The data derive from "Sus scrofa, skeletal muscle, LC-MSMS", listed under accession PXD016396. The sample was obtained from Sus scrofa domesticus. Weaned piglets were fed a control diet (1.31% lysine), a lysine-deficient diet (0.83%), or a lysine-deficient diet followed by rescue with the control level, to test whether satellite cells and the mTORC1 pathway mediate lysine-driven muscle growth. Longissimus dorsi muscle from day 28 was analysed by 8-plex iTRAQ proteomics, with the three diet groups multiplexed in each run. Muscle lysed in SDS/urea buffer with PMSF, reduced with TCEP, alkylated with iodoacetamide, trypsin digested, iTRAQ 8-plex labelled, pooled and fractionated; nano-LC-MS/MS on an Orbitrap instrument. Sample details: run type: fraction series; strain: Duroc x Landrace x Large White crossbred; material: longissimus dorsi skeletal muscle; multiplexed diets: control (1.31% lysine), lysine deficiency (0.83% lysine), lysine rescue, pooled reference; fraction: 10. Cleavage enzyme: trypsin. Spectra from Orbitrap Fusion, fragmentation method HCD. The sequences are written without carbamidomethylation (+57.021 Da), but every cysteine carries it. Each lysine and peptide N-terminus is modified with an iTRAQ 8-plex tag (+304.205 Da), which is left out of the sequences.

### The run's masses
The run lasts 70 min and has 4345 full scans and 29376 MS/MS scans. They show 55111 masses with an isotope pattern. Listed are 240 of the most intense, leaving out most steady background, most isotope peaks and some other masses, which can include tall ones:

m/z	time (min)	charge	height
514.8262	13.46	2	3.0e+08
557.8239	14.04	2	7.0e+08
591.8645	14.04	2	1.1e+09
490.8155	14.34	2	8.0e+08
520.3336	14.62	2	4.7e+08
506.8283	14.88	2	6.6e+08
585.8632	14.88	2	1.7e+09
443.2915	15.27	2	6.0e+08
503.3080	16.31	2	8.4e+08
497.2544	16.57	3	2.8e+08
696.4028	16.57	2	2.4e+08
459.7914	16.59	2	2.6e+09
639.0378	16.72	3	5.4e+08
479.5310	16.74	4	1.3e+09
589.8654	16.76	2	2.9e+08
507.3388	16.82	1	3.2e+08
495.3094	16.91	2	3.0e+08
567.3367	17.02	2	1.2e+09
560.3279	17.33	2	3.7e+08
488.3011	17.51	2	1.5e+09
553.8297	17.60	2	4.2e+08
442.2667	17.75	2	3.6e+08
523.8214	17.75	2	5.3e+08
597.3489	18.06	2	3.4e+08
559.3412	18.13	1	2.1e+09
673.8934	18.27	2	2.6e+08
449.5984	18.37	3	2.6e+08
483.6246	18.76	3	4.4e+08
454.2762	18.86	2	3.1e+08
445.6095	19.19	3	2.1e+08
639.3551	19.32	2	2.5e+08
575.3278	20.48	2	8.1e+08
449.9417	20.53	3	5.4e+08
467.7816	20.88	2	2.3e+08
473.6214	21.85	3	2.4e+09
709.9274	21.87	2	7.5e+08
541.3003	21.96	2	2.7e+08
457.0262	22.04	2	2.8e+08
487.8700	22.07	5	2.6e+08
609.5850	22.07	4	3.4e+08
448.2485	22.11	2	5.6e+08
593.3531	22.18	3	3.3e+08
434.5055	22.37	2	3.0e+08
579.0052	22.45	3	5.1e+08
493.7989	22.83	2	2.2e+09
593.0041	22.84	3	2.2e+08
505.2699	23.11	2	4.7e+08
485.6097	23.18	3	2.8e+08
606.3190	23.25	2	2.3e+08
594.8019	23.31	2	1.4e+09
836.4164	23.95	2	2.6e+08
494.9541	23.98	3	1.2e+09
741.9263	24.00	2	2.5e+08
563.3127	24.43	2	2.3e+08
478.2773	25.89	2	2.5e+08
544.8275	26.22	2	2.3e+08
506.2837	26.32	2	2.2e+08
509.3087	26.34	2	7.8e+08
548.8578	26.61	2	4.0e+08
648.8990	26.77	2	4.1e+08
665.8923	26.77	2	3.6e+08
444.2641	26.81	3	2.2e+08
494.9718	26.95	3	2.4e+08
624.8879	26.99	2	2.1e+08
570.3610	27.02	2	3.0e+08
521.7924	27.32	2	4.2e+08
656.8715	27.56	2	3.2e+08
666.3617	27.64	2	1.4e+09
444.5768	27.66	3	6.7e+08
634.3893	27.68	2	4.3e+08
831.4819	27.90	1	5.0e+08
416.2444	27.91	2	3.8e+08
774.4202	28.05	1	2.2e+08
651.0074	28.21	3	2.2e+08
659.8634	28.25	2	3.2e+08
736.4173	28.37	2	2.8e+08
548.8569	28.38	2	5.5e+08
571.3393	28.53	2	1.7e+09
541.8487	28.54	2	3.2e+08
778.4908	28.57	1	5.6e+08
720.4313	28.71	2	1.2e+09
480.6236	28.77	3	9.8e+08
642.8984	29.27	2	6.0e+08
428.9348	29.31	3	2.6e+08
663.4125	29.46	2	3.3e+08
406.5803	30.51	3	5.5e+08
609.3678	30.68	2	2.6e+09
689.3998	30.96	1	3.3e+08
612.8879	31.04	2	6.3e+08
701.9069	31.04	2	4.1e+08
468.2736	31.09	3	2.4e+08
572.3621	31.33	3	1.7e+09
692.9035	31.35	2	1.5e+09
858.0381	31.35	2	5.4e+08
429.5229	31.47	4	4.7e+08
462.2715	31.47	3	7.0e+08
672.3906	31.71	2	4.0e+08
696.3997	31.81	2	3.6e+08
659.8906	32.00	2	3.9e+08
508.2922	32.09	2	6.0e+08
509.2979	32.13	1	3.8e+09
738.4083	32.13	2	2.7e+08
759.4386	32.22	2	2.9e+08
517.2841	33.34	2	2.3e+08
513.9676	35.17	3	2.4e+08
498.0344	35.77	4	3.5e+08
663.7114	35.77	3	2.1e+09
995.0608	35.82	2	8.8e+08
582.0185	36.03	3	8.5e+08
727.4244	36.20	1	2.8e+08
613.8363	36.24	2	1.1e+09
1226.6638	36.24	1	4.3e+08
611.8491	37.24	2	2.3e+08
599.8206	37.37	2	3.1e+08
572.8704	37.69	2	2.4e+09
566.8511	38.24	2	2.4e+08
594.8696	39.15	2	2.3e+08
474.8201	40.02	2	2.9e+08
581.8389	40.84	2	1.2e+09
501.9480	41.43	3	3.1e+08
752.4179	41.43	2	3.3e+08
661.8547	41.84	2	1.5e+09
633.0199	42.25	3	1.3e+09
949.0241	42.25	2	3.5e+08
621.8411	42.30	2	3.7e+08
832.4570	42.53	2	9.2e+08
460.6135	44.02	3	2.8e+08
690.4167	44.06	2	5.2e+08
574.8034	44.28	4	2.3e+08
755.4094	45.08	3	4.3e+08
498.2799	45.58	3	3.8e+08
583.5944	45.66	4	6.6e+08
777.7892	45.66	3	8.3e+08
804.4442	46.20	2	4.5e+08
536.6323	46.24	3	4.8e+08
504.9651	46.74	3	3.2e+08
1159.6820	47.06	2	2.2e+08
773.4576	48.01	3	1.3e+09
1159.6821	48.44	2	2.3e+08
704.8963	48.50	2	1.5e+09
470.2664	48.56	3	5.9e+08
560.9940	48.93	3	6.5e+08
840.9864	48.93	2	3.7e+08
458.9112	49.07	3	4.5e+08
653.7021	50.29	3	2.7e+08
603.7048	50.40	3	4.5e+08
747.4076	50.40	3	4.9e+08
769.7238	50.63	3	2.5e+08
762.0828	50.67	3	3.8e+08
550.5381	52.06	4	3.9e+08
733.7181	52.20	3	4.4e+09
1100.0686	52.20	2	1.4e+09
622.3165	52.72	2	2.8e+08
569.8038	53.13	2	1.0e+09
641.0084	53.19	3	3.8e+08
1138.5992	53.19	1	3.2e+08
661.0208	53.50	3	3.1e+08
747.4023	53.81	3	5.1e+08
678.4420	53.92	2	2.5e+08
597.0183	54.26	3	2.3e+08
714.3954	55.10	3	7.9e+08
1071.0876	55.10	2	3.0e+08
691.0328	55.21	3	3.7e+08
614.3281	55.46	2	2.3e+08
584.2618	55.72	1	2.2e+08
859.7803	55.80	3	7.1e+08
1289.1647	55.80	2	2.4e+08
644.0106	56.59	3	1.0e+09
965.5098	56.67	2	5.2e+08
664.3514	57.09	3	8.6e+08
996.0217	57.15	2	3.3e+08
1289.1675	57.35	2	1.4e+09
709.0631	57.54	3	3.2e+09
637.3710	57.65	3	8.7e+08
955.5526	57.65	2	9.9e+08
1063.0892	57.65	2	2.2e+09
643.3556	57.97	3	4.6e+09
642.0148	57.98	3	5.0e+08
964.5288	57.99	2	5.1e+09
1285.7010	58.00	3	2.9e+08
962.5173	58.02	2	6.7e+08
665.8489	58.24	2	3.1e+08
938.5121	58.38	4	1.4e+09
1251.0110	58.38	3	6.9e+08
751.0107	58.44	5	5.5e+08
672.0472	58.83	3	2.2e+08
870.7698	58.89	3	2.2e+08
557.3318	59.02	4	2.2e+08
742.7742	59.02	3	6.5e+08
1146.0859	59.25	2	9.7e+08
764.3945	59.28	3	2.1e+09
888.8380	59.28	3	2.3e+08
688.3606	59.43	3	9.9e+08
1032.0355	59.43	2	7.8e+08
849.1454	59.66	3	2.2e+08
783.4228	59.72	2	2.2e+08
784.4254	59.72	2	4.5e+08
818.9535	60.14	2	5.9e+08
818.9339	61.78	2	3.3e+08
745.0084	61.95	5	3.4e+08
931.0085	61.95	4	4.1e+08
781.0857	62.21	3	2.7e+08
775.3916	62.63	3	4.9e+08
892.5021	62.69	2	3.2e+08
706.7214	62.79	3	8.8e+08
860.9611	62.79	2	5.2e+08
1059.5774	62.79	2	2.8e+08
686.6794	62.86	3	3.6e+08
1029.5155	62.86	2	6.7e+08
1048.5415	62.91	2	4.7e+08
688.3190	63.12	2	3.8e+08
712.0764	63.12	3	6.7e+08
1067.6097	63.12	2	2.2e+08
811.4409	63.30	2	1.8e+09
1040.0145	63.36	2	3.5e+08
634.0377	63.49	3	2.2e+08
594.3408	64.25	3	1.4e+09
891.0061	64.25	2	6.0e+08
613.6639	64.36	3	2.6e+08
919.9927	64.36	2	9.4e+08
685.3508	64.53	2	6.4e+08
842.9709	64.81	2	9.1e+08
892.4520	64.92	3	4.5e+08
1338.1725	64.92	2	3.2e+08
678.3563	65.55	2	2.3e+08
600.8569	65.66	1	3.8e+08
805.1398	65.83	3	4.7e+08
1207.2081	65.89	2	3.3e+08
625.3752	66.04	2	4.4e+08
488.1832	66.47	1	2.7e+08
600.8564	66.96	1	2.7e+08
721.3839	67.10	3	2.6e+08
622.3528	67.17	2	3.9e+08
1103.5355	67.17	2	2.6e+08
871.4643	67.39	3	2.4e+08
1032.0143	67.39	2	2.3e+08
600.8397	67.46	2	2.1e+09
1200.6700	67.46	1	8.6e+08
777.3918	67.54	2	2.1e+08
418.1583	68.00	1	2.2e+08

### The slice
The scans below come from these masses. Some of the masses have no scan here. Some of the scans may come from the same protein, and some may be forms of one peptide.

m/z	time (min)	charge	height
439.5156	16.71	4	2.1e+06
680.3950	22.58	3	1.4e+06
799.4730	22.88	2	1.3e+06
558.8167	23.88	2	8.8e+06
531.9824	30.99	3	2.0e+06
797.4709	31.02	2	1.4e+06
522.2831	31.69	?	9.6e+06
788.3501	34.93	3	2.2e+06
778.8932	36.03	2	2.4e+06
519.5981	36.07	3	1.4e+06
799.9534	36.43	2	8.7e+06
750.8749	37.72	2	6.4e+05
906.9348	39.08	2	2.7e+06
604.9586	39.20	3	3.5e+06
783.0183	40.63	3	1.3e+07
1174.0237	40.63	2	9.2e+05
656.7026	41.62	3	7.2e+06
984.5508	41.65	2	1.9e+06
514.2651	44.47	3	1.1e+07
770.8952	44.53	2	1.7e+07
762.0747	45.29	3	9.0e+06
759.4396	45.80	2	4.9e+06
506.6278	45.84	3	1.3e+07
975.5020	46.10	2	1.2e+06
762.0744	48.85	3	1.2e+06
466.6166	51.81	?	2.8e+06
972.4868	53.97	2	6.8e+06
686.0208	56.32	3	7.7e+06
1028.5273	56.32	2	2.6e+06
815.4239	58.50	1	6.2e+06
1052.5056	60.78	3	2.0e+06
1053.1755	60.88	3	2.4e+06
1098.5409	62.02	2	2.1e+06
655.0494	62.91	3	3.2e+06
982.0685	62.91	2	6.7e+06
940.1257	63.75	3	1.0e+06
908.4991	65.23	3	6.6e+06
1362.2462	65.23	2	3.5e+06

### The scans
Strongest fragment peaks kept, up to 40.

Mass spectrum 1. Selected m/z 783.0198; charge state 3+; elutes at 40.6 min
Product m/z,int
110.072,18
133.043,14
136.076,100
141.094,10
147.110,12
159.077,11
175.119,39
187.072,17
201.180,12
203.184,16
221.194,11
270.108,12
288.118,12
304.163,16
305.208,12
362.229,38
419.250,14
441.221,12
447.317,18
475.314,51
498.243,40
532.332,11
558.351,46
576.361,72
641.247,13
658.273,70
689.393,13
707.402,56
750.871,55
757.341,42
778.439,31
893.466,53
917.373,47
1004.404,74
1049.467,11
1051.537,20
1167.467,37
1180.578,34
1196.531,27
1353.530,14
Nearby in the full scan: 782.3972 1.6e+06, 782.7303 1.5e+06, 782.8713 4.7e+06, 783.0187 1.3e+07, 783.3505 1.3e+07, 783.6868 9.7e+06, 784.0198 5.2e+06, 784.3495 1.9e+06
Putative peptide: GLTMADTGEYSCVCGHER
Probability: 99%
Source protein: non-specific serine/threonine protein kinase (A0A8D1NFF7)
Annotation: 110.072 imm. H, 133.043 imm. C(cam), 136.076 imm. Y, 159.077 internal TG, 175.119 y1, 187.072 internal AD, 270.108 internal ADT-18, 288.118 internal ADT, 304.163 y2, 362.229 b1, 441.221 y3, 447.317 a2, 475.314 b2, 498.243 y4, 558.351 b3-18, 576.361 b3, 641.247 y5-17, 658.273 y5, 689.393 b4-18, 707.402 b4, 757.341 y6, 778.439 b5, 893.466 b6, 917.373 y7, 1004.404 y8, 1051.537 b8, 1167.467 y9, 1180.578 b9, 1353.530 y11

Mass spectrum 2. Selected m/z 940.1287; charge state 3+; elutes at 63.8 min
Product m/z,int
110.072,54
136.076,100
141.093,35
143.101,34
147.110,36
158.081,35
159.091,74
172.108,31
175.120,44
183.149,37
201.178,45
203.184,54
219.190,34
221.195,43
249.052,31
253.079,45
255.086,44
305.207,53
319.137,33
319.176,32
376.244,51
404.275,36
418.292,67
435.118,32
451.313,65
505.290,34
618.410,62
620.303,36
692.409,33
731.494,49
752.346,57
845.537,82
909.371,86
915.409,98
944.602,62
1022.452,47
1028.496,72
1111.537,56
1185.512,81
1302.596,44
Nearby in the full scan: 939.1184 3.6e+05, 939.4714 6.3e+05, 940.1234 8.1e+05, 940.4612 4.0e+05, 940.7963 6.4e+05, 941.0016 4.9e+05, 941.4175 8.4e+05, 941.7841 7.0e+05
Putative peptide: LTVLNVSSDDDAVYICETAEGSR
Probability: 99%
Source protein: non-specific serine/threonine protein kinase (A0A8D1NFF7)
Annotation: 136.076 imm. Y, 175.120 y1, 319.176 y3, 418.292 b1, 618.410 b3, 620.303 y6, 731.494 b4, 845.537 b5, 909.371 y8, 944.602 b6, 1022.452 y9, 1185.512 y10

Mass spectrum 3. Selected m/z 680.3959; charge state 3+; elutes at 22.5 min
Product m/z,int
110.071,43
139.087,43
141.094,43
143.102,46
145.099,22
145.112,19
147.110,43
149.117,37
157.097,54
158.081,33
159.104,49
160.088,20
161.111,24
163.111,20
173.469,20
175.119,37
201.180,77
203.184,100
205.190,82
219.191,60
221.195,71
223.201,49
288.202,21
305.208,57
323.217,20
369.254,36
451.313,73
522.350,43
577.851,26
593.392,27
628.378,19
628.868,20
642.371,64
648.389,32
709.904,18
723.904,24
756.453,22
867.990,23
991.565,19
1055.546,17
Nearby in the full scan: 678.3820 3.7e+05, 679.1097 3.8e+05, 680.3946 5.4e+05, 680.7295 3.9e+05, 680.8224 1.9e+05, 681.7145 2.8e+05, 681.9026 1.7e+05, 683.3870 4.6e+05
Putative peptide: KTSTQEYAAK
Probability: 99%
Source protein: calcium/calmodulin-dependent protein kinase (CAMK2G, A0A8D0Q775)
Annotation: 369.254 b1^2, 451.313 y1, 522.350 y2, 577.851 b5^2, 593.392 y3, 642.371 b6^2, 723.904 b7^2, 756.453 y4

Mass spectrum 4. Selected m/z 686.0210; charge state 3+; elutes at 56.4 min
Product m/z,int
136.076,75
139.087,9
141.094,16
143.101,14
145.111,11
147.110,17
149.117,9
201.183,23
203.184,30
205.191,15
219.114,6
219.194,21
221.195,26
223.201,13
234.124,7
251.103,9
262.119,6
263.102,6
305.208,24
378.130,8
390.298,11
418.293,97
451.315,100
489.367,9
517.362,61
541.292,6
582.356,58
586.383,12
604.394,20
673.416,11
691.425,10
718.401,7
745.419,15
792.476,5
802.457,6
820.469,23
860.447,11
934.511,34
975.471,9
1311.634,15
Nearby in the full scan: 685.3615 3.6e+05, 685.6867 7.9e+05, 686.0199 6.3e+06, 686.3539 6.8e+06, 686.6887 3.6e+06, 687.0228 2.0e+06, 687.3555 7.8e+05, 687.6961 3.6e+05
Putative peptide: LVSSENFDDYMK
Probability: 99%
Source protein: Myelin P2 protein (PMP2, P86412) (or a close relative)
Annotation: 136.076 imm. Y, 234.124 internal NF-28, 262.119 internal NF, 263.102 internal FD, 378.130 internal FDD, 390.298 a1, 418.293 b1, 451.315 y1, 489.367 a2, 517.362 b2, 582.356 y2, 586.383 b3-18, 604.394 b3, 673.416 b4-18, 691.425 b4, 745.419 y3, 792.476 a5, 802.457 b5-18, 820.469 b5, 860.447 y4, 934.511 b6, 975.471 y5, 1311.634 b9

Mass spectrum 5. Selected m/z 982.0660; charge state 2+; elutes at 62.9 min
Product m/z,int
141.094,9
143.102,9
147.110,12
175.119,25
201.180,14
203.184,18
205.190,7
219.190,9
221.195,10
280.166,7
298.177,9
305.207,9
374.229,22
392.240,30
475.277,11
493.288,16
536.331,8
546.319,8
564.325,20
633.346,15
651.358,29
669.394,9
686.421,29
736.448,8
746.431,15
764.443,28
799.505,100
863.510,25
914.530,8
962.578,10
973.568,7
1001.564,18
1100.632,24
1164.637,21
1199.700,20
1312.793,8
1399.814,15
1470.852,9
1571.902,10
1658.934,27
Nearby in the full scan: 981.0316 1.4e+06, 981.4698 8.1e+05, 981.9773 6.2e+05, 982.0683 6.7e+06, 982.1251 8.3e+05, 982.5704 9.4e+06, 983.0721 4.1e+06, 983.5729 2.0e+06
Putative peptide: STASLVVSDIPTVLTR
Probability: 99%
Source protein: non-specific serine/threonine protein kinase (A0A8D1NFF7)
Annotation: 175.119 y1, 280.166 internal PTV-18, 298.177 internal PTV, 392.240 b1, 475.277 b2-18, 493.288 b2, 536.331 a3, 546.319 b3-18, 564.325 b3, 633.346 b4-18, 651.358 b4, 669.394 y6-17, 686.421 y6, 736.448 a5, 746.431 b5-18, 764.443 b5, 799.505 y7, 863.510 b6, 914.530 y8, 962.578 b7, 973.568 p-17^2, 1001.564 y9, 1100.632 y10, 1164.637 b9, 1199.700 y11, 1312.793 y12, 1399.814 y13, 1470.852 y14, 1571.902 y15

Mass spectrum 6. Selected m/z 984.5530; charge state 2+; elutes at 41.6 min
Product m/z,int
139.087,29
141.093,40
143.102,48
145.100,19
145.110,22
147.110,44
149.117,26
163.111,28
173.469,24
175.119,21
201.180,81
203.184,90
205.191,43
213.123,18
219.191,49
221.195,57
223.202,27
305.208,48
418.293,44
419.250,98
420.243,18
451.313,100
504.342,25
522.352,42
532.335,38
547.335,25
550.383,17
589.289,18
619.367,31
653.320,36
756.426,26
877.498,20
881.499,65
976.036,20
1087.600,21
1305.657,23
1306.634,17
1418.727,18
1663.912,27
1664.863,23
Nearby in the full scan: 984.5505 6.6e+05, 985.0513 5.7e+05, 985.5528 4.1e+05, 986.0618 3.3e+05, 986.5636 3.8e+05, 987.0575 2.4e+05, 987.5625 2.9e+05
Putative peptide: NISHYEEQLVK
Probability: 99%
Source protein: cAMP-dependent protein kinase type II-alpha regulatory subunit (PRKAR2A, C1PIG4)
Annotation: 305.208 cleaved tag, 419.250 b1, 451.313 y1, 504.342 a2, 532.335 b2, 550.383 y2, 589.289 b7^2, 619.367 b3, 653.320 b8^2, 756.426 b4, 976.036 p-17^2, 1418.727 b9

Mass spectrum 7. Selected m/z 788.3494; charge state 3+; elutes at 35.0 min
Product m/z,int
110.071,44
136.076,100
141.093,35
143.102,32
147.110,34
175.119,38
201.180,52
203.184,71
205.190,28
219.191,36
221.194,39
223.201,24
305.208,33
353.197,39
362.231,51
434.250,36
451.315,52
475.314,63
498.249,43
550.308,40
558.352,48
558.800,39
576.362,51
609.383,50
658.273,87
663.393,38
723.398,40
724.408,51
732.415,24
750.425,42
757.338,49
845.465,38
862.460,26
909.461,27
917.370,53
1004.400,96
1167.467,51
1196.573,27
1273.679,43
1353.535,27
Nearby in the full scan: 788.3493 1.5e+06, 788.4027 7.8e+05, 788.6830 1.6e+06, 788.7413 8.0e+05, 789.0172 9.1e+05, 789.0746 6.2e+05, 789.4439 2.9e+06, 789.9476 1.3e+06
Compared with scan 1, this peptide measures about 15.99 Da heavier. Shared peaks include scan 1's y1, y4, y5, y6, y7, y8, y9 and y11. Moved by the same mass: scan 1's b4 to 723.398, b6 to 909.461, b9 to 1196.573.
Putative peptide: GLTM[Oxidation]ADTGEYSCVCGHER
Probability: 99%
Source protein: non-specific serine/threonine protein kinase (A0A8D1NFF7)
Annotation: 110.071 imm. H, 136.076 imm. Y, 175.119 y1, 362.231 b1, 475.314 b2, 498.249 y4, 558.352 b3-18, 576.362 b3, 658.273 y5, 723.398 b4, 757.338 y6, 845.465 b6-64, 909.461 b6, 917.370 y7, 1004.400 y8, 1167.467 y9, 1196.573 b9, 1353.535 y11

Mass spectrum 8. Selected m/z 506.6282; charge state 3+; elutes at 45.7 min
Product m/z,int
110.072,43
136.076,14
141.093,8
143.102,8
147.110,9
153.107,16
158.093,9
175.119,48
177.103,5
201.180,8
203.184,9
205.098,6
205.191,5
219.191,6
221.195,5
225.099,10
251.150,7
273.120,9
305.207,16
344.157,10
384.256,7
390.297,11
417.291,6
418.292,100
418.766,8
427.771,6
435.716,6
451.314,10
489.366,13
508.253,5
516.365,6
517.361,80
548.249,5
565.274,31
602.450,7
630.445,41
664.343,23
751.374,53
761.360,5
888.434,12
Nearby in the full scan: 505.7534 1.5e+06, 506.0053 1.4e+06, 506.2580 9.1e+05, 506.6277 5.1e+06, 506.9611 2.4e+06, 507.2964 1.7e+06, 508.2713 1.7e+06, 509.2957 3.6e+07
Putative peptide: LVLHSVGFADR
Probability: 99%
Source protein: non-specific serine/threonine protein kinase (A0A8D1NFF7)
Annotation: 110.072 imm. H, 158.093 y1-17, 175.119 y1, 177.103 internal GF-28, 205.098 internal GF, 225.099 internal HS, 251.150 internal LH, 273.120 y2-17, 344.157 y3-17, 384.256 b4^2, 418.766 b5-18^2, 427.771 b5^2, 435.716 y8-18^2, 489.366 a2, 508.253 y4, 517.361 b2, 548.249 y5-17, 565.274 y5, 602.450 a3, 630.445 b3, 664.343 y6, 751.374 y7, 888.434 y8

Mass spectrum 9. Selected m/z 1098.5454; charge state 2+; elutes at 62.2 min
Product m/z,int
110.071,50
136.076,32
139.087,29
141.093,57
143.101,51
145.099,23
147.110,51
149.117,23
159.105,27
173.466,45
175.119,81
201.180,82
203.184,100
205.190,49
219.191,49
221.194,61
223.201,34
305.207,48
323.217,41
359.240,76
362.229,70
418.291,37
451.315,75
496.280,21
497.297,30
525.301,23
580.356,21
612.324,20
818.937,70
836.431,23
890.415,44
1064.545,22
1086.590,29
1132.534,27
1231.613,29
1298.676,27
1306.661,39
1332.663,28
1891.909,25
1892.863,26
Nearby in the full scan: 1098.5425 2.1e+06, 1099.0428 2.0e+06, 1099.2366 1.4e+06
Putative peptide: GYSYDLEVEQAYDLAR
Probability: 99%
Source protein: Proteasome subunit beta (PSMB5, A0A4X1V3T5)
Annotation: 136.076 imm. Y, 175.119 y1, 359.240 y3, 362.229 b1, 497.297 a2, 525.301 b2, 612.324 b3, 836.431 y7, 890.415 b5, 1064.545 y9, 1132.534 b7, 1231.613 b8, 1306.661 y11

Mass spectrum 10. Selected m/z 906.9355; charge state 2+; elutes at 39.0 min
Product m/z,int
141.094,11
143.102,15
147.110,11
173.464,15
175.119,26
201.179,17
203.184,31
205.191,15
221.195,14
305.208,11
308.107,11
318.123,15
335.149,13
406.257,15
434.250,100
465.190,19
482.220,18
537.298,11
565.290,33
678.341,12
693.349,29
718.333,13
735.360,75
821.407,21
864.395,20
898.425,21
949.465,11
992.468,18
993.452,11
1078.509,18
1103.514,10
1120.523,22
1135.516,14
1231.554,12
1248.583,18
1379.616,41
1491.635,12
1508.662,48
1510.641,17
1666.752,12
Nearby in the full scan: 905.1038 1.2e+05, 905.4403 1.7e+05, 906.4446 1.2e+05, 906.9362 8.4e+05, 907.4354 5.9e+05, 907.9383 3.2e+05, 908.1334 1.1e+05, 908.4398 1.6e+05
Putative peptide: EMQQQEGPVFCR
Probability: 99%
Source protein: non-specific serine/threonine protein kinase (A0A8D1NFF7)
Annotation: 175.119 y1, 308.107 internal FC, 318.123 y2-17, 335.149 y2, 406.257 a1, 434.250 b1, 465.190 y3-17, 482.220 y3, 537.298 a2, 565.290 b2, 678.341 y5, 693.349 b3, 718.333 y6-17, 735.360 y6, 821.407 b4, 864.395 y7, 898.425 p-17^2, 949.465 b5, 992.468 y8, 1078.509 b6, 1103.514 y9-17, 1120.523 y9, 1135.516 b7, 1231.554 y10-17, 1248.583 y10, 1379.616 y11

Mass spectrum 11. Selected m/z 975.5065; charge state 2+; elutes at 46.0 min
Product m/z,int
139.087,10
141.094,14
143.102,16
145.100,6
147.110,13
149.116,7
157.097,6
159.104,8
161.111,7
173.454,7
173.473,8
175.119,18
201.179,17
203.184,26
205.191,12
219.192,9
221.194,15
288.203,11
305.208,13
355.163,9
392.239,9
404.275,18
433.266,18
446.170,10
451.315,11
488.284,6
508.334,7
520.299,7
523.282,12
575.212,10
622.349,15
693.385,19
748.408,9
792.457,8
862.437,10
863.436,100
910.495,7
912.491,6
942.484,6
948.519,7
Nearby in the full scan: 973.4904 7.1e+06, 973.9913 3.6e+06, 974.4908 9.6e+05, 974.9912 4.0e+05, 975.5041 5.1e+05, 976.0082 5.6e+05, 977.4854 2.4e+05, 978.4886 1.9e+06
Putative peptide: SMVAVMDSDTTGK
Probability: 99%
Source protein: Calpain small subunit 1 (CAPNS1, P04574)
Annotation: 305.208 cleaved tag, 392.239 b1, 451.315 y1, 508.334 y2, 523.282 b2, 622.349 b3, 693.385 b4, 792.457 b5, 912.491 y6

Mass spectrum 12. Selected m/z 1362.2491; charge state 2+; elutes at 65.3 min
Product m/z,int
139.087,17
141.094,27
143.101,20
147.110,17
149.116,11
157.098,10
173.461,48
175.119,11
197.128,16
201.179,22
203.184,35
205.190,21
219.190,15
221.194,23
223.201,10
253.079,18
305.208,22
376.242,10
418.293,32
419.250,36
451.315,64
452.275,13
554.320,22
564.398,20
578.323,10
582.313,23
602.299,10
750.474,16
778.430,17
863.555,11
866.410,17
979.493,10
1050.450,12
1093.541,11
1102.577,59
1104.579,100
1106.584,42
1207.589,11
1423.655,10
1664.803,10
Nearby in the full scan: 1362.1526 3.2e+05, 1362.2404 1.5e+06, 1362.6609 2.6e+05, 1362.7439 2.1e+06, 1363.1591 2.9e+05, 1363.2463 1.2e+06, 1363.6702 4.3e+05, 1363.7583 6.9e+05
Putative peptide: LCCQLNNSELGAPVLWLK
Probability: 99%
Source protein: non-specific serine/threonine protein kinase (A0A8D1NFF7)
Annotation: 305.208 cleaved tag, 418.293 b1, 451.315 y1, 564.398 y2, 578.323 b2, 750.474 y3, 863.555 y4, 866.410 b4, 979.493 b5, 1093.541 b6, 1207.589 b7, 1423.655 b9, 1664.803 b12

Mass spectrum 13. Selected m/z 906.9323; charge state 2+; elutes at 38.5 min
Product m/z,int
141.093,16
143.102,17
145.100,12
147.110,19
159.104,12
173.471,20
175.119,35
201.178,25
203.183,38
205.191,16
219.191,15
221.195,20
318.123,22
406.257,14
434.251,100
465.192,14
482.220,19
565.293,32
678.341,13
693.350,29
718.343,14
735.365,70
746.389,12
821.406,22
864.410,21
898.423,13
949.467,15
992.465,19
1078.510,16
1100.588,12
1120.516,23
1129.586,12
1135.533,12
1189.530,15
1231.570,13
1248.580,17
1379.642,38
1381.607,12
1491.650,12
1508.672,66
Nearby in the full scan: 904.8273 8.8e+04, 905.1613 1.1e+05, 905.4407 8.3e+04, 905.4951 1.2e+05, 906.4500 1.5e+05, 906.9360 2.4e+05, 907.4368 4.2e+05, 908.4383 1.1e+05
Same precursor as scan 10 and at about the same time. The peaks in common include scan 10's y3, y5, y6, y7, y8, y9, y10 and y11.
Putative peptide: EMQQQEGPVFCR
Probability: 99%
Source protein: non-specific serine/threonine protein kinase (A0A8D1NFF7)
Annotation: 175.119 y1, 318.123 y2-17, 406.257 a1, 434.251 b1, 465.192 y3-17, 482.220 y3, 565.293 b2, 678.341 y5, 693.350 b3, 718.343 y6-17, 735.365 y6, 821.406 b4, 864.410 y7, 898.423 p-17^2, 949.467 b5, 992.465 y8, 1078.510 b6, 1120.516 y9, 1135.533 b7, 1231.570 y10-17, 1248.580 y10, 1379.642 y11

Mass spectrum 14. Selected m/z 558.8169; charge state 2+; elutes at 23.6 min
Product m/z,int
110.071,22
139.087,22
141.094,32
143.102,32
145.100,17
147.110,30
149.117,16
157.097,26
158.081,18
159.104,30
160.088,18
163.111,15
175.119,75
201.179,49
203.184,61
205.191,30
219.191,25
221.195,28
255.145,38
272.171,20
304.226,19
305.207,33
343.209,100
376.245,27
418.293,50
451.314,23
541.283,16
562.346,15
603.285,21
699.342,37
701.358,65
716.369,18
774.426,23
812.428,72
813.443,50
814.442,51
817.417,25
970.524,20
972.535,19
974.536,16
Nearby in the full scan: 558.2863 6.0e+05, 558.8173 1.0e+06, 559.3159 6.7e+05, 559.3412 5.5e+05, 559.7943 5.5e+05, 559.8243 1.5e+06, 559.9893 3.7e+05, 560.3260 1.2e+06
Putative peptide: LGSPDAPR
Probability: 99%
Source protein: non-specific serine/threonine protein kinase (A0A8D1NFF7)
Annotation: 175.119 y1, 255.145 y2-17, 272.171 y2, 343.209 y3, 418.293 b1, 562.346 b3, 699.342 y7, 774.426 b5

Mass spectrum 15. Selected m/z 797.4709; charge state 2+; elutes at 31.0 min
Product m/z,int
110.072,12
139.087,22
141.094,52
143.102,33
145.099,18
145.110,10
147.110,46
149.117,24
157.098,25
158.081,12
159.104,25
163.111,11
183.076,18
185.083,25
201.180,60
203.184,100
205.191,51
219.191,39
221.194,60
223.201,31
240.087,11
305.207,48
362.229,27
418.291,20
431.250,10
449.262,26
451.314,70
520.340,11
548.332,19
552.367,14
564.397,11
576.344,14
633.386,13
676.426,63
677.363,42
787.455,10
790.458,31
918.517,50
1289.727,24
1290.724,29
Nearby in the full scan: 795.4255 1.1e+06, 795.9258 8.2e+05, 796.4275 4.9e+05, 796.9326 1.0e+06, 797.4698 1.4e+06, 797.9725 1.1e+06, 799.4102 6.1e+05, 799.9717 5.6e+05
Putative peptide: GSVELQPGAK
Probability: 99%
Source protein: non-specific serine/threonine protein kinase (A0A8D1NFF7)
Annotation: 362.229 b1, 431.250 b2-18, 449.262 b2, 451.314 y1, 520.340 a3, 548.332 b3, 676.426 y4, 787.455 y5-17, 790.458 b5, 918.517 b6

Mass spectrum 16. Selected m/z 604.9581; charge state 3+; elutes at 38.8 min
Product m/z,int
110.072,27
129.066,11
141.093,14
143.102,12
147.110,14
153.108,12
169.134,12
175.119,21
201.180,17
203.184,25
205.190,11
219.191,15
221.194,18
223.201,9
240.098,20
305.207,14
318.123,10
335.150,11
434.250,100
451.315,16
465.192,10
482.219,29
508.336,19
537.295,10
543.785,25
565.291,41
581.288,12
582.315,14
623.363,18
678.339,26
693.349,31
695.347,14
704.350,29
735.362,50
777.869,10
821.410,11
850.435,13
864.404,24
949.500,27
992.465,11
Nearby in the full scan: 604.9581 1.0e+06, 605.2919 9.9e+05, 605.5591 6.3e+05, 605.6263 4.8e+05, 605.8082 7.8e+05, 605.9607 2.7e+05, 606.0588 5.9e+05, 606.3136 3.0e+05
Same neutral mass as scan 13, at another charge and at about the same time. Shared peaks include scan 13's b3, b4, y1, y3, y5, y6, y7 and y8.
Putative peptide: EMQQQEGPVFCR
Probability: 99%
Source protein: non-specific serine/threonine protein kinase (A0A8D1NFF7)
Annotation: 175.119 y1, 318.123 y2-17, 335.150 y2, 434.250 b1, 465.192 y3-17, 482.219 y3, 537.295 a2, 565.291 b2, 581.288 y4, 678.339 y5, 693.349 b3, 735.362 y6, 821.410 b4, 864.404 y7, 992.465 y8

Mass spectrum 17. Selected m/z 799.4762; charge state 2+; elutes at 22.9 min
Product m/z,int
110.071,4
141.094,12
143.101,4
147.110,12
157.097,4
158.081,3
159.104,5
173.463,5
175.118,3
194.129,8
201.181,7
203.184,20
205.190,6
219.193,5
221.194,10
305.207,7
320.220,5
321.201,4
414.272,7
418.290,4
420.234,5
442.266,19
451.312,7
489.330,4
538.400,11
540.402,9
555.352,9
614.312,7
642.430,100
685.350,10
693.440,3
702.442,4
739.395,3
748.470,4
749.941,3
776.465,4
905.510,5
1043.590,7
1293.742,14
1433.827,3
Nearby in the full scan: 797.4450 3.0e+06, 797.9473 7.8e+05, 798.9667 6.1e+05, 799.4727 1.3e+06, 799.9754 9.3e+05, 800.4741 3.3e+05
Putative peptide: DGHALPPGPK isolated at M+1
Probability: 60%
Source protein: non-specific serine/threonine protein kinase (A0A8D1NFF7), if the peptide is right
Annotation: 110.071 imm. H, 305.207 cleaved tag, 420.234 b1, 451.312 y1, 614.312 b3, 685.350 b4, 702.442 y4

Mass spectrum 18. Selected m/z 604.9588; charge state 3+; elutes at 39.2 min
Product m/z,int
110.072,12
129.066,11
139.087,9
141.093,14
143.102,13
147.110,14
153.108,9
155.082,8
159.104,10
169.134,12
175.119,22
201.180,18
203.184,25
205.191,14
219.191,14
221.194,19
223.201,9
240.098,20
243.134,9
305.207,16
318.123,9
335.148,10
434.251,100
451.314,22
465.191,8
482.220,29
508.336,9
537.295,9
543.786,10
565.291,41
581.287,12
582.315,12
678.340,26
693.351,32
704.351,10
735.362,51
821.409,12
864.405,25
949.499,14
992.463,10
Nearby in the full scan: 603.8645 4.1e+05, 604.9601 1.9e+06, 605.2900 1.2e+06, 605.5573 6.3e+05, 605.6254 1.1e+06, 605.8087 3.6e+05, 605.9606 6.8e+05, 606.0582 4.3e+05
Same neutral mass as scan 10, in a different charge state and at about the same time. Shared peaks include scan 10's b4, y1, y2, y3, y5, y6, y7 and y8.
Putative peptide: EMQQQEGPVFCR
Probability: 99%
Source protein: non-specific serine/threonine protein kinase (A0A8D1NFF7)
Annotation: 155.082 internal GP, 175.119 y1, 318.123 y2-17, 335.148 y2, 434.251 b1, 465.191 y3-17, 482.220 y3, 537.295 a2, 565.291 b2, 581.287 y4, 678.340 y5, 693.351 b3, 735.362 y6, 821.409 b4, 864.405 y7, 992.463 y8

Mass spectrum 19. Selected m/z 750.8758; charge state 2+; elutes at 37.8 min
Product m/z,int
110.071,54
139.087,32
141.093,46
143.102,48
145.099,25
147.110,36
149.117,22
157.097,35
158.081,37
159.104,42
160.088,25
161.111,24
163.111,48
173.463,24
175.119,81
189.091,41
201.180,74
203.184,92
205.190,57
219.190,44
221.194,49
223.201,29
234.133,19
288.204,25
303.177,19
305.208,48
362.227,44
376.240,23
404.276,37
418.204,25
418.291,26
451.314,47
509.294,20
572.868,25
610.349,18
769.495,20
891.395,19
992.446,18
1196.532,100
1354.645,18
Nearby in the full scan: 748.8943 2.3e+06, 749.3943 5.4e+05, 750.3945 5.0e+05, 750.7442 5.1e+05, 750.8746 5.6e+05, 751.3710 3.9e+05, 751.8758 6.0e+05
Putative peptide: GFTVMNENER
Probability: 90%
Source protein: choline-phosphate cytidylyltransferase (DYNLT2B, A0A4X1TXA1)
Annotation: 175.119 y1, 362.227 b1, 418.204 y3, 509.294 b2, 610.349 b3, 891.395 y7, 992.446 y8

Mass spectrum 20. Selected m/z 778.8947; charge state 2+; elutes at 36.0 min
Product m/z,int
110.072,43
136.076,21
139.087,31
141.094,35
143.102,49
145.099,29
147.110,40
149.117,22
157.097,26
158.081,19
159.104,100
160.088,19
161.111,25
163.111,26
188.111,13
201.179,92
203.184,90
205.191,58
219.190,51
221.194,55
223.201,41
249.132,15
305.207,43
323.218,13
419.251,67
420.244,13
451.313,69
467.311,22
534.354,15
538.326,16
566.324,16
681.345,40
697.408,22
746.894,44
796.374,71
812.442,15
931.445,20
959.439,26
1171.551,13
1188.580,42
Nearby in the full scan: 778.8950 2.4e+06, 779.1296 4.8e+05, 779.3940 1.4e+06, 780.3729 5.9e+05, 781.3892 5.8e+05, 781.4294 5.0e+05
Putative peptide: NFDDYM[Oxidation]K
Probability: 99%
Source protein: Myelin P2 protein (PMP2, P86412) (or a close relative)
Annotation: 136.076 imm. Y, 419.251 b1, 451.313 y1, 534.354 y2-64, 538.326 a2, 566.324 b2, 681.345 b3, 746.894 p-64^2, 796.374 b4, 812.442 y4-64, 931.445 a5, 959.439 b5

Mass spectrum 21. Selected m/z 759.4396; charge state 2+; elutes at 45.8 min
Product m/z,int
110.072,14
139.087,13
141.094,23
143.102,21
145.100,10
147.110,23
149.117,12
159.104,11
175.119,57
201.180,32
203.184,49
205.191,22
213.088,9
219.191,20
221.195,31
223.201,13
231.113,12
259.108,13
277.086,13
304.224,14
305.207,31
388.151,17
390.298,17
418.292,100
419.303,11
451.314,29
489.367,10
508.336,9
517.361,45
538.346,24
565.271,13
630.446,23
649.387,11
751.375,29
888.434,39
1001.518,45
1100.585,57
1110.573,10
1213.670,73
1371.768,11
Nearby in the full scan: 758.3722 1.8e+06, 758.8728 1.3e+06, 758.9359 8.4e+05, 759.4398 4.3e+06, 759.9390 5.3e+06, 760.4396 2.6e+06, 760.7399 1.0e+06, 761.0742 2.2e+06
The same neutral mass as scan 8, in a different charge state and at about the same time. Shared peaks include scan 8's b2, b3, y1, y5, y7 and y8.
Putative peptide: LVLHSVGFADR
Probability: 99%
Source protein: non-specific serine/threonine protein kinase (A0A8D1NFF7)
Annotation: 110.072 imm. H, 175.119 y1, 390.298 a1, 418.292 b1, 489.367 a2, 517.361 b2, 565.271 y5, 630.446 b3, 751.375 y7, 888.434 y8, 1001.518 y9, 1100.585 y10

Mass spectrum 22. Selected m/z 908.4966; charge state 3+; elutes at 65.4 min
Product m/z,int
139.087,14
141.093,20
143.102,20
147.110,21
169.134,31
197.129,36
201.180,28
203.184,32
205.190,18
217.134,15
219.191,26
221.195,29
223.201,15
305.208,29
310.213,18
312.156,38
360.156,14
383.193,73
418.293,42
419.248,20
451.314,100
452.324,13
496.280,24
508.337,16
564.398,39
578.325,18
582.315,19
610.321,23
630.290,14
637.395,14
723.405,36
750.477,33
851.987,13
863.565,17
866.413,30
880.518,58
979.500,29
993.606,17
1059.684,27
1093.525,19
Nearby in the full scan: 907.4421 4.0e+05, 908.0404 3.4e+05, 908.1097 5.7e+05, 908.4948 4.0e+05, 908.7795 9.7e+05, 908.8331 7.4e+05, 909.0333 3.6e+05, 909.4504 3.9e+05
Same neutral mass as scan 12, at another charge and at about the same time. Shared peaks include that scan's b2, b4, b5, b6, y1, y2, y3 and y4.
Putative peptide: LCCQLNNSELGAPVLWLK
Probability: 99%
Source protein: non-specific serine/threonine protein kinase (A0A8D1NFF7)
Annotation: 310.213 internal PVL, 418.293 b1, 451.314 y1, 564.398 y2, 578.325 b2, 750.477 y3, 863.565 y4, 866.413 b4, 979.500 b5, 1059.684 y6, 1093.525 b6

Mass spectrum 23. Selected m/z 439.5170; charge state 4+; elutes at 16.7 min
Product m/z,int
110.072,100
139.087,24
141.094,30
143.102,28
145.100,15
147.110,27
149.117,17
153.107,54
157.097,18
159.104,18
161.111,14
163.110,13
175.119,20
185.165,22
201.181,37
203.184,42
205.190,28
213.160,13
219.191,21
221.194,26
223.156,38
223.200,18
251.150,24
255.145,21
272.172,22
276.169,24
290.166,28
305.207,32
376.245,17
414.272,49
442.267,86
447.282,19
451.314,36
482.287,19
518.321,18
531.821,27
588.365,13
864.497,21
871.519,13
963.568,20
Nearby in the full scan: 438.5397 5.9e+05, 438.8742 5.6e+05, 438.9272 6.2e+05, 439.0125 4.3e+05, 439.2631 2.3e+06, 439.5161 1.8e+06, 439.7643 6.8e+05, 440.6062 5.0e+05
Putative peptide: HHLVVCKPR isolated at M+1
Probability: 99%
Source protein: non-specific serine/threonine protein kinase (A0A8D1NFF7)
Annotation: 110.072 imm. H, 175.119 y1, 255.145 y2-17, 272.172 y2, 290.166 b2^2, 414.272 a1, 442.267 b1, 482.287 y5^2, 531.821 y6^2, 588.365 y7^2, 864.497 y4, 963.568 y5

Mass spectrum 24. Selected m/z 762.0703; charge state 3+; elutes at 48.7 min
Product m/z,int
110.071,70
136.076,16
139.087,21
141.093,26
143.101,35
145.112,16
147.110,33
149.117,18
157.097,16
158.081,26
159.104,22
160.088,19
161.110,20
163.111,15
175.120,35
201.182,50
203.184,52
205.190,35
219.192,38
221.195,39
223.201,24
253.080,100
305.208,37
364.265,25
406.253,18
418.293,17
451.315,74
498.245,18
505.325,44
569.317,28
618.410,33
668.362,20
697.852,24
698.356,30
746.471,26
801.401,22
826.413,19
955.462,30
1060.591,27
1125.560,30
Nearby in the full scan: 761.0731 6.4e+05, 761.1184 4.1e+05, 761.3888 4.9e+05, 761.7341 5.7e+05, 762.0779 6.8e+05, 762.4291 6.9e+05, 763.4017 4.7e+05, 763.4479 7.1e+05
Putative peptide: TVLQAGADVGIEQEGTVHR
Probability: 99%
Source protein: non-specific serine/threonine protein kinase (A0A8D1NFF7)
Annotation: 110.071 imm. H, 175.120 y1, 406.253 b1, 505.325 b2, 569.317 y5, 618.410 b3, 698.356 y6, 746.471 b4, 826.413 y7, 955.462 y8, 1060.591 b8, 1125.560 y10

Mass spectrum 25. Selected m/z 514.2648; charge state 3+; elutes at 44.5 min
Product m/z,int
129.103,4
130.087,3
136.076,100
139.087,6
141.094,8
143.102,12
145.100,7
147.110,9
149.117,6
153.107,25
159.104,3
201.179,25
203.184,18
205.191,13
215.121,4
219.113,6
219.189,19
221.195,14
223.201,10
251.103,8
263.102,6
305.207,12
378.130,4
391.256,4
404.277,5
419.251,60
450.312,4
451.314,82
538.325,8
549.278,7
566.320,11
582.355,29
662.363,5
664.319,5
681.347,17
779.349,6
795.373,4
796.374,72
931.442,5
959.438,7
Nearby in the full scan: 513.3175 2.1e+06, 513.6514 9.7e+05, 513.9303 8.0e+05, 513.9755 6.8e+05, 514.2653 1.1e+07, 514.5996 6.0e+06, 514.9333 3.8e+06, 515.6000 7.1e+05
Compared with scan 20, the neutral mass is about 16.00 Da lighter. Recurring here: scan 20's b1, b2, b3, b4, b5 and y1.
Putative peptide: NFDDYMK
Probability: 99%
Source protein: Myelin P2 protein (PMP2, P86412) (or a close relative)
Annotation: 136.076 imm. Y, 263.102 internal FD, 378.130 internal FDD, 391.256 a1, 419.251 b1, 451.314 y1, 538.325 a2, 566.320 b2, 582.355 y2, 664.319 b3-17, 681.347 b3, 779.349 b4-17, 796.374 b4, 931.442 a5, 959.438 b5

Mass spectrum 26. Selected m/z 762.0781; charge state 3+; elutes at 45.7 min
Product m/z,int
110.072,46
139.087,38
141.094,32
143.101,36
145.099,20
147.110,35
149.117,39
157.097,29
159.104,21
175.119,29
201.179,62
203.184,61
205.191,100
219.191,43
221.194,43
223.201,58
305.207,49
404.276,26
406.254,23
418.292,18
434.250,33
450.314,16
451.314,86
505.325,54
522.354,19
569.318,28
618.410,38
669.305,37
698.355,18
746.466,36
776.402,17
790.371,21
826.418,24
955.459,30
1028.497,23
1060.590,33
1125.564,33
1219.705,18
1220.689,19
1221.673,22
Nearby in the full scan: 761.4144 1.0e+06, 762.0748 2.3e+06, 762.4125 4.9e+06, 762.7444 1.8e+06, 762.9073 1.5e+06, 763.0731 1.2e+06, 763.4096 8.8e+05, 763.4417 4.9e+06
Same precursor as scan 24, but 3 min earlier. Recurring here: scan 24's b4, b8, y1, y5, y6, y7, y8 and y10.
Putative peptide: TVLQAGADVGIEQEGTVHR
Probability: 99%
Source protein: non-specific serine/threonine protein kinase (A0A8D1NFF7)
Annotation: 110.072 imm. H, 175.119 y1, 406.254 b1, 505.325 b2, 569.318 y5, 618.410 b3, 698.355 y6, 746.466 b4, 826.418 y7, 955.459 y8, 1060.590 b8, 1125.564 y10

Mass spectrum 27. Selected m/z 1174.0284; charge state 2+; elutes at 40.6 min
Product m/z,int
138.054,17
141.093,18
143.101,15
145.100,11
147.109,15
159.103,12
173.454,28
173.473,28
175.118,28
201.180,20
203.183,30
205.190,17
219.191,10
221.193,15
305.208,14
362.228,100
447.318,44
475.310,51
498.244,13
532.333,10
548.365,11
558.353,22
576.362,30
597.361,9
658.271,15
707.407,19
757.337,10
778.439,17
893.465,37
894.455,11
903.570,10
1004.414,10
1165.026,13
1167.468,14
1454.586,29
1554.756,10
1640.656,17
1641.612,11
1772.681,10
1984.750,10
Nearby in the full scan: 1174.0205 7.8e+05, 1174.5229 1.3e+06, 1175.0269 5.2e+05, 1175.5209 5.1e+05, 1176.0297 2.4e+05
The same neutral mass as scan 1, in a different charge state and at about the same time. Shared peaks include scan 1's b5, b6, y1, y4, y5, y6, y8 and y9.
Putative peptide: GLTMADTGEYSCVCGHER
Probability: 99%
Source protein: non-specific serine/threonine protein kinase (A0A8D1NFF7)
Annotation: 175.118 y1, 362.228 b1, 447.318 a2, 475.310 b2, 498.244 y4, 548.365 a3, 558.353 b3-18, 576.362 b3, 658.271 y5, 707.407 b4, 757.337 y6, 778.439 b5, 893.465 b6, 1004.414 y8, 1165.026 p-18^2, 1167.468 y9, 1454.586 y12, 1640.656 y14

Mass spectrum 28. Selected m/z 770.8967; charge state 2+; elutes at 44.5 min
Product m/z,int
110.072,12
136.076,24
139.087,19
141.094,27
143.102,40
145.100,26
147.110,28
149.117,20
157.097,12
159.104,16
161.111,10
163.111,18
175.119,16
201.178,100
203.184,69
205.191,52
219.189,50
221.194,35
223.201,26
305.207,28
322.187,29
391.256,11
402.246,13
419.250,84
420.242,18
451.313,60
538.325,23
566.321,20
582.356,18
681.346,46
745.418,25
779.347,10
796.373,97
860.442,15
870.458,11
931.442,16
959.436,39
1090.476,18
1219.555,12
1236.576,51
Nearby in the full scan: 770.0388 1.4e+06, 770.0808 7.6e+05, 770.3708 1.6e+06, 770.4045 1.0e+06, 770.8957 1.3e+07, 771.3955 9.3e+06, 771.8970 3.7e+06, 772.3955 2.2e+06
The same neutral mass as scan 25, at another charge and at about the same time. Shared peaks include scan 25's b1, b2, b3, b4, b5, y1 and y2.
Putative peptide: NFDDYMK
Probability: 99%
Source protein: Myelin P2 protein (PMP2, P86412) (or a close relative)
Annotation: 136.076 imm. Y, 391.256 a1, 419.250 b1, 451.313 y1, 538.325 a2, 566.321 b2, 582.356 y2, 681.346 b3, 745.418 y3, 779.347 b4-17, 796.373 b4, 860.442 y4, 931.442 a5, 959.436 b5, 1090.476 b6

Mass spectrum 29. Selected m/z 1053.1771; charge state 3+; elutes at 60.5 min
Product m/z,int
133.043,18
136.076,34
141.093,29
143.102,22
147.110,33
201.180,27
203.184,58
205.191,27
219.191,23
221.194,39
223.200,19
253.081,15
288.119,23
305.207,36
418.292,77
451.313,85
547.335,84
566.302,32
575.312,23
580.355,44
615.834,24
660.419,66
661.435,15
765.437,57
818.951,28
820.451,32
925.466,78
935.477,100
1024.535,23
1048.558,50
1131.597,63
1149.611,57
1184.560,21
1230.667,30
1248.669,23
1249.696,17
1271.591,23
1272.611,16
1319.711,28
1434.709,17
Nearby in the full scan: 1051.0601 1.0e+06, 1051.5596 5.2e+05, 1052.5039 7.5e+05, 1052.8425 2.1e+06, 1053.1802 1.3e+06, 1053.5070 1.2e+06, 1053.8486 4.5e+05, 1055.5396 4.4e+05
Putative peptide: LEICDLTVADTGEYSCVCGQEK isolated at M+2
Probability: 99%
Source protein: non-specific serine/threonine protein kinase (A0A8D1NFF7)
Annotation: 133.043 imm. C(cam), 136.076 imm. Y, 288.119 internal ADT, 418.292 b1, 451.313 y1, 547.335 b2, 580.355 y2, 660.419 b3, 765.437 y4, 820.451 b4, 925.466 y5, 935.477 b5, 1024.535 y6, 1048.558 b6, 1131.597 b7-18, 1149.611 b7, 1184.560 y7, 1230.667 b8-18, 1248.669 b8, 1271.591 y8, 1319.711 b9

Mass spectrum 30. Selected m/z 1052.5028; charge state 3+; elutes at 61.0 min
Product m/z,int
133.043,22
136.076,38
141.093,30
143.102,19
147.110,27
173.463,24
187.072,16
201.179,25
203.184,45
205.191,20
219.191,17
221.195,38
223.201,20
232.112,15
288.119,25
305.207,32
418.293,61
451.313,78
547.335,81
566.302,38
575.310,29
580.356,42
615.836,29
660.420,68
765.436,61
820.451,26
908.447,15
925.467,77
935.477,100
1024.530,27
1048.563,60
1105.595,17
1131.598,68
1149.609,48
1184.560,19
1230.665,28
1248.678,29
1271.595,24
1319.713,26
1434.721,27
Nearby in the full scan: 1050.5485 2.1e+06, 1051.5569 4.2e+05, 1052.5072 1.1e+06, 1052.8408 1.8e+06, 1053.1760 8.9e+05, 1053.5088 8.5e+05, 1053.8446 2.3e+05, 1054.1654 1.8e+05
Putative peptide: LEICDLTVADTGEYSCVCGQEK
Probability: 99%
Source protein: non-specific serine/threonine protein kinase (A0A8D1NFF7)
Annotation: 133.043 imm. C(cam), 136.076 imm. Y, 187.072 internal AD, 288.119 internal ADT, 418.293 b1, 451.313 y1, 547.335 b2, 580.356 y2, 660.420 b3, 765.436 y4, 820.451 b4, 908.447 y5-17, 925.467 y5, 935.477 b5, 1024.530 y6, 1048.563 b6, 1131.598 b7-18, 1149.609 b7, 1184.560 y7, 1230.665 b8-18, 1248.678 b8, 1271.595 y8, 1319.713 b9, 1434.721 b10

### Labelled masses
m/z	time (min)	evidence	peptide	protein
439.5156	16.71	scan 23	HHLVVCKPR isolated at M+1	non-specific serine/threonine protein kinase (A0A8D1NFF7)
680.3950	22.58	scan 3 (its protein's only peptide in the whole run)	KTSTQEYAAK	CAMK2G (rests on one peptide)
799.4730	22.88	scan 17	DGHALPPGPK isolated at M+1 (uncertain)	non-specific serine/threonine protein kinase (A0A8D1NFF7), if the peptide is right
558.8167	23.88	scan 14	LGSPDAPR	non-specific serine/threonine protein kinase (A0A8D1NFF7)
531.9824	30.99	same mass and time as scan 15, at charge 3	GSVELQPGAK	non-specific serine/threonine protein kinase (A0A8D1NFF7)
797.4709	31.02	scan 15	GSVELQPGAK	non-specific serine/threonine protein kinase (A0A8D1NFF7)
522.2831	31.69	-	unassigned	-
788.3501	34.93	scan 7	GLTM[Oxidation]ADTGEYSCVCGHER	non-specific serine/threonine protein kinase (A0A8D1NFF7)
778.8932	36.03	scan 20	NFDDYM[Oxidation]K	PMP2 (or a close relative)
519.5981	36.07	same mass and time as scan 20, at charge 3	NFDDYM[Oxidation]K	PMP2 (or a close relative)
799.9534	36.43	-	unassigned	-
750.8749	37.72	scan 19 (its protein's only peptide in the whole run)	GFTVMNENER	DYNLT2B (rests on one peptide)
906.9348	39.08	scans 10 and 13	EMQQQEGPVFCR	non-specific serine/threonine protein kinase (A0A8D1NFF7)
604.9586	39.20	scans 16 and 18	EMQQQEGPVFCR	non-specific serine/threonine protein kinase (A0A8D1NFF7)
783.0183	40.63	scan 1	GLTMADTGEYSCVCGHER	non-specific serine/threonine protein kinase (A0A8D1NFF7)
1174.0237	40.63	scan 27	GLTMADTGEYSCVCGHER	non-specific serine/threonine protein kinase (A0A8D1NFF7)
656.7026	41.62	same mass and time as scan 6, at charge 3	NISHYEEQLVK	PRKAR2A
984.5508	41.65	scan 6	NISHYEEQLVK	PRKAR2A
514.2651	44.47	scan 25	NFDDYMK	PMP2 (or a close relative)
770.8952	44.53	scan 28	NFDDYMK	PMP2 (or a close relative)
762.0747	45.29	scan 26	TVLQAGADVGIEQEGTVHR	non-specific serine/threonine protein kinase (A0A8D1NFF7)
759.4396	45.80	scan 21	LVLHSVGFADR	non-specific serine/threonine protein kinase (A0A8D1NFF7)
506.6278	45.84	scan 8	LVLHSVGFADR	non-specific serine/threonine protein kinase (A0A8D1NFF7)
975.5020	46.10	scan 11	SMVAVMDSDTTGK	CAPNS1
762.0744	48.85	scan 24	TVLQAGADVGIEQEGTVHR	non-specific serine/threonine protein kinase (A0A8D1NFF7)
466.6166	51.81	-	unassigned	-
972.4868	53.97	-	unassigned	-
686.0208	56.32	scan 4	LVSSENFDDYMK	PMP2 (or a close relative)
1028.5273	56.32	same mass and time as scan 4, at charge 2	LVSSENFDDYMK	PMP2 (or a close relative)
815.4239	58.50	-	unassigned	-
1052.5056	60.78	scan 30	LEICDLTVADTGEYSCVCGQEK	non-specific serine/threonine protein kinase (A0A8D1NFF7)
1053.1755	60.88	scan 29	LEICDLTVADTGEYSCVCGQEK isolated at M+2	non-specific serine/threonine protein kinase (A0A8D1NFF7)
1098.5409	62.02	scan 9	GYSYDLEVEQAYDLAR	PSMB5
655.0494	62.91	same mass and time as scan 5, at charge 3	STASLVVSDIPTVLTR	non-specific serine/threonine protein kinase (A0A8D1NFF7)
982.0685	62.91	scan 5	STASLVVSDIPTVLTR	non-specific serine/threonine protein kinase (A0A8D1NFF7)
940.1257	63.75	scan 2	LTVLNVSSDDDAVYICETAEGSR	non-specific serine/threonine protein kinase (A0A8D1NFF7)
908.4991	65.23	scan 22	LCCQLNNSELGAPVLWLK	non-specific serine/threonine protein kinase (A0A8D1NFF7)
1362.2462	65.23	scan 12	LCCQLNNSELGAPVLWLK	non-specific serine/threonine protein kinase (A0A8D1NFF7)

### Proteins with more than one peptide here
- Scans 1, 2, 5, 7, 8, 10, 12, 13, 14, 15, 16, 18, 21, 22, 23, 24, 26, 27, 29 and 30: 11 peptides of non-specific serine/threonine protein kinase (A0A8D1NFF7). These scans cover residues 149-156, 387-409, 2378-2388, 2652-2661, 2744-2762, 2785-2800, 3836-3853, 4372-4393, 4658-4675, 5462-5473 and 6482-6490 of its 7155 residues. Scan 17 may belong here too.
- Scans 4, 20, 25 and 28: 2 peptides of Myelin P2 protein (PMP2, P86412). These scans cover residues 11-22 of its 132 residues. Each could also come from a close relative.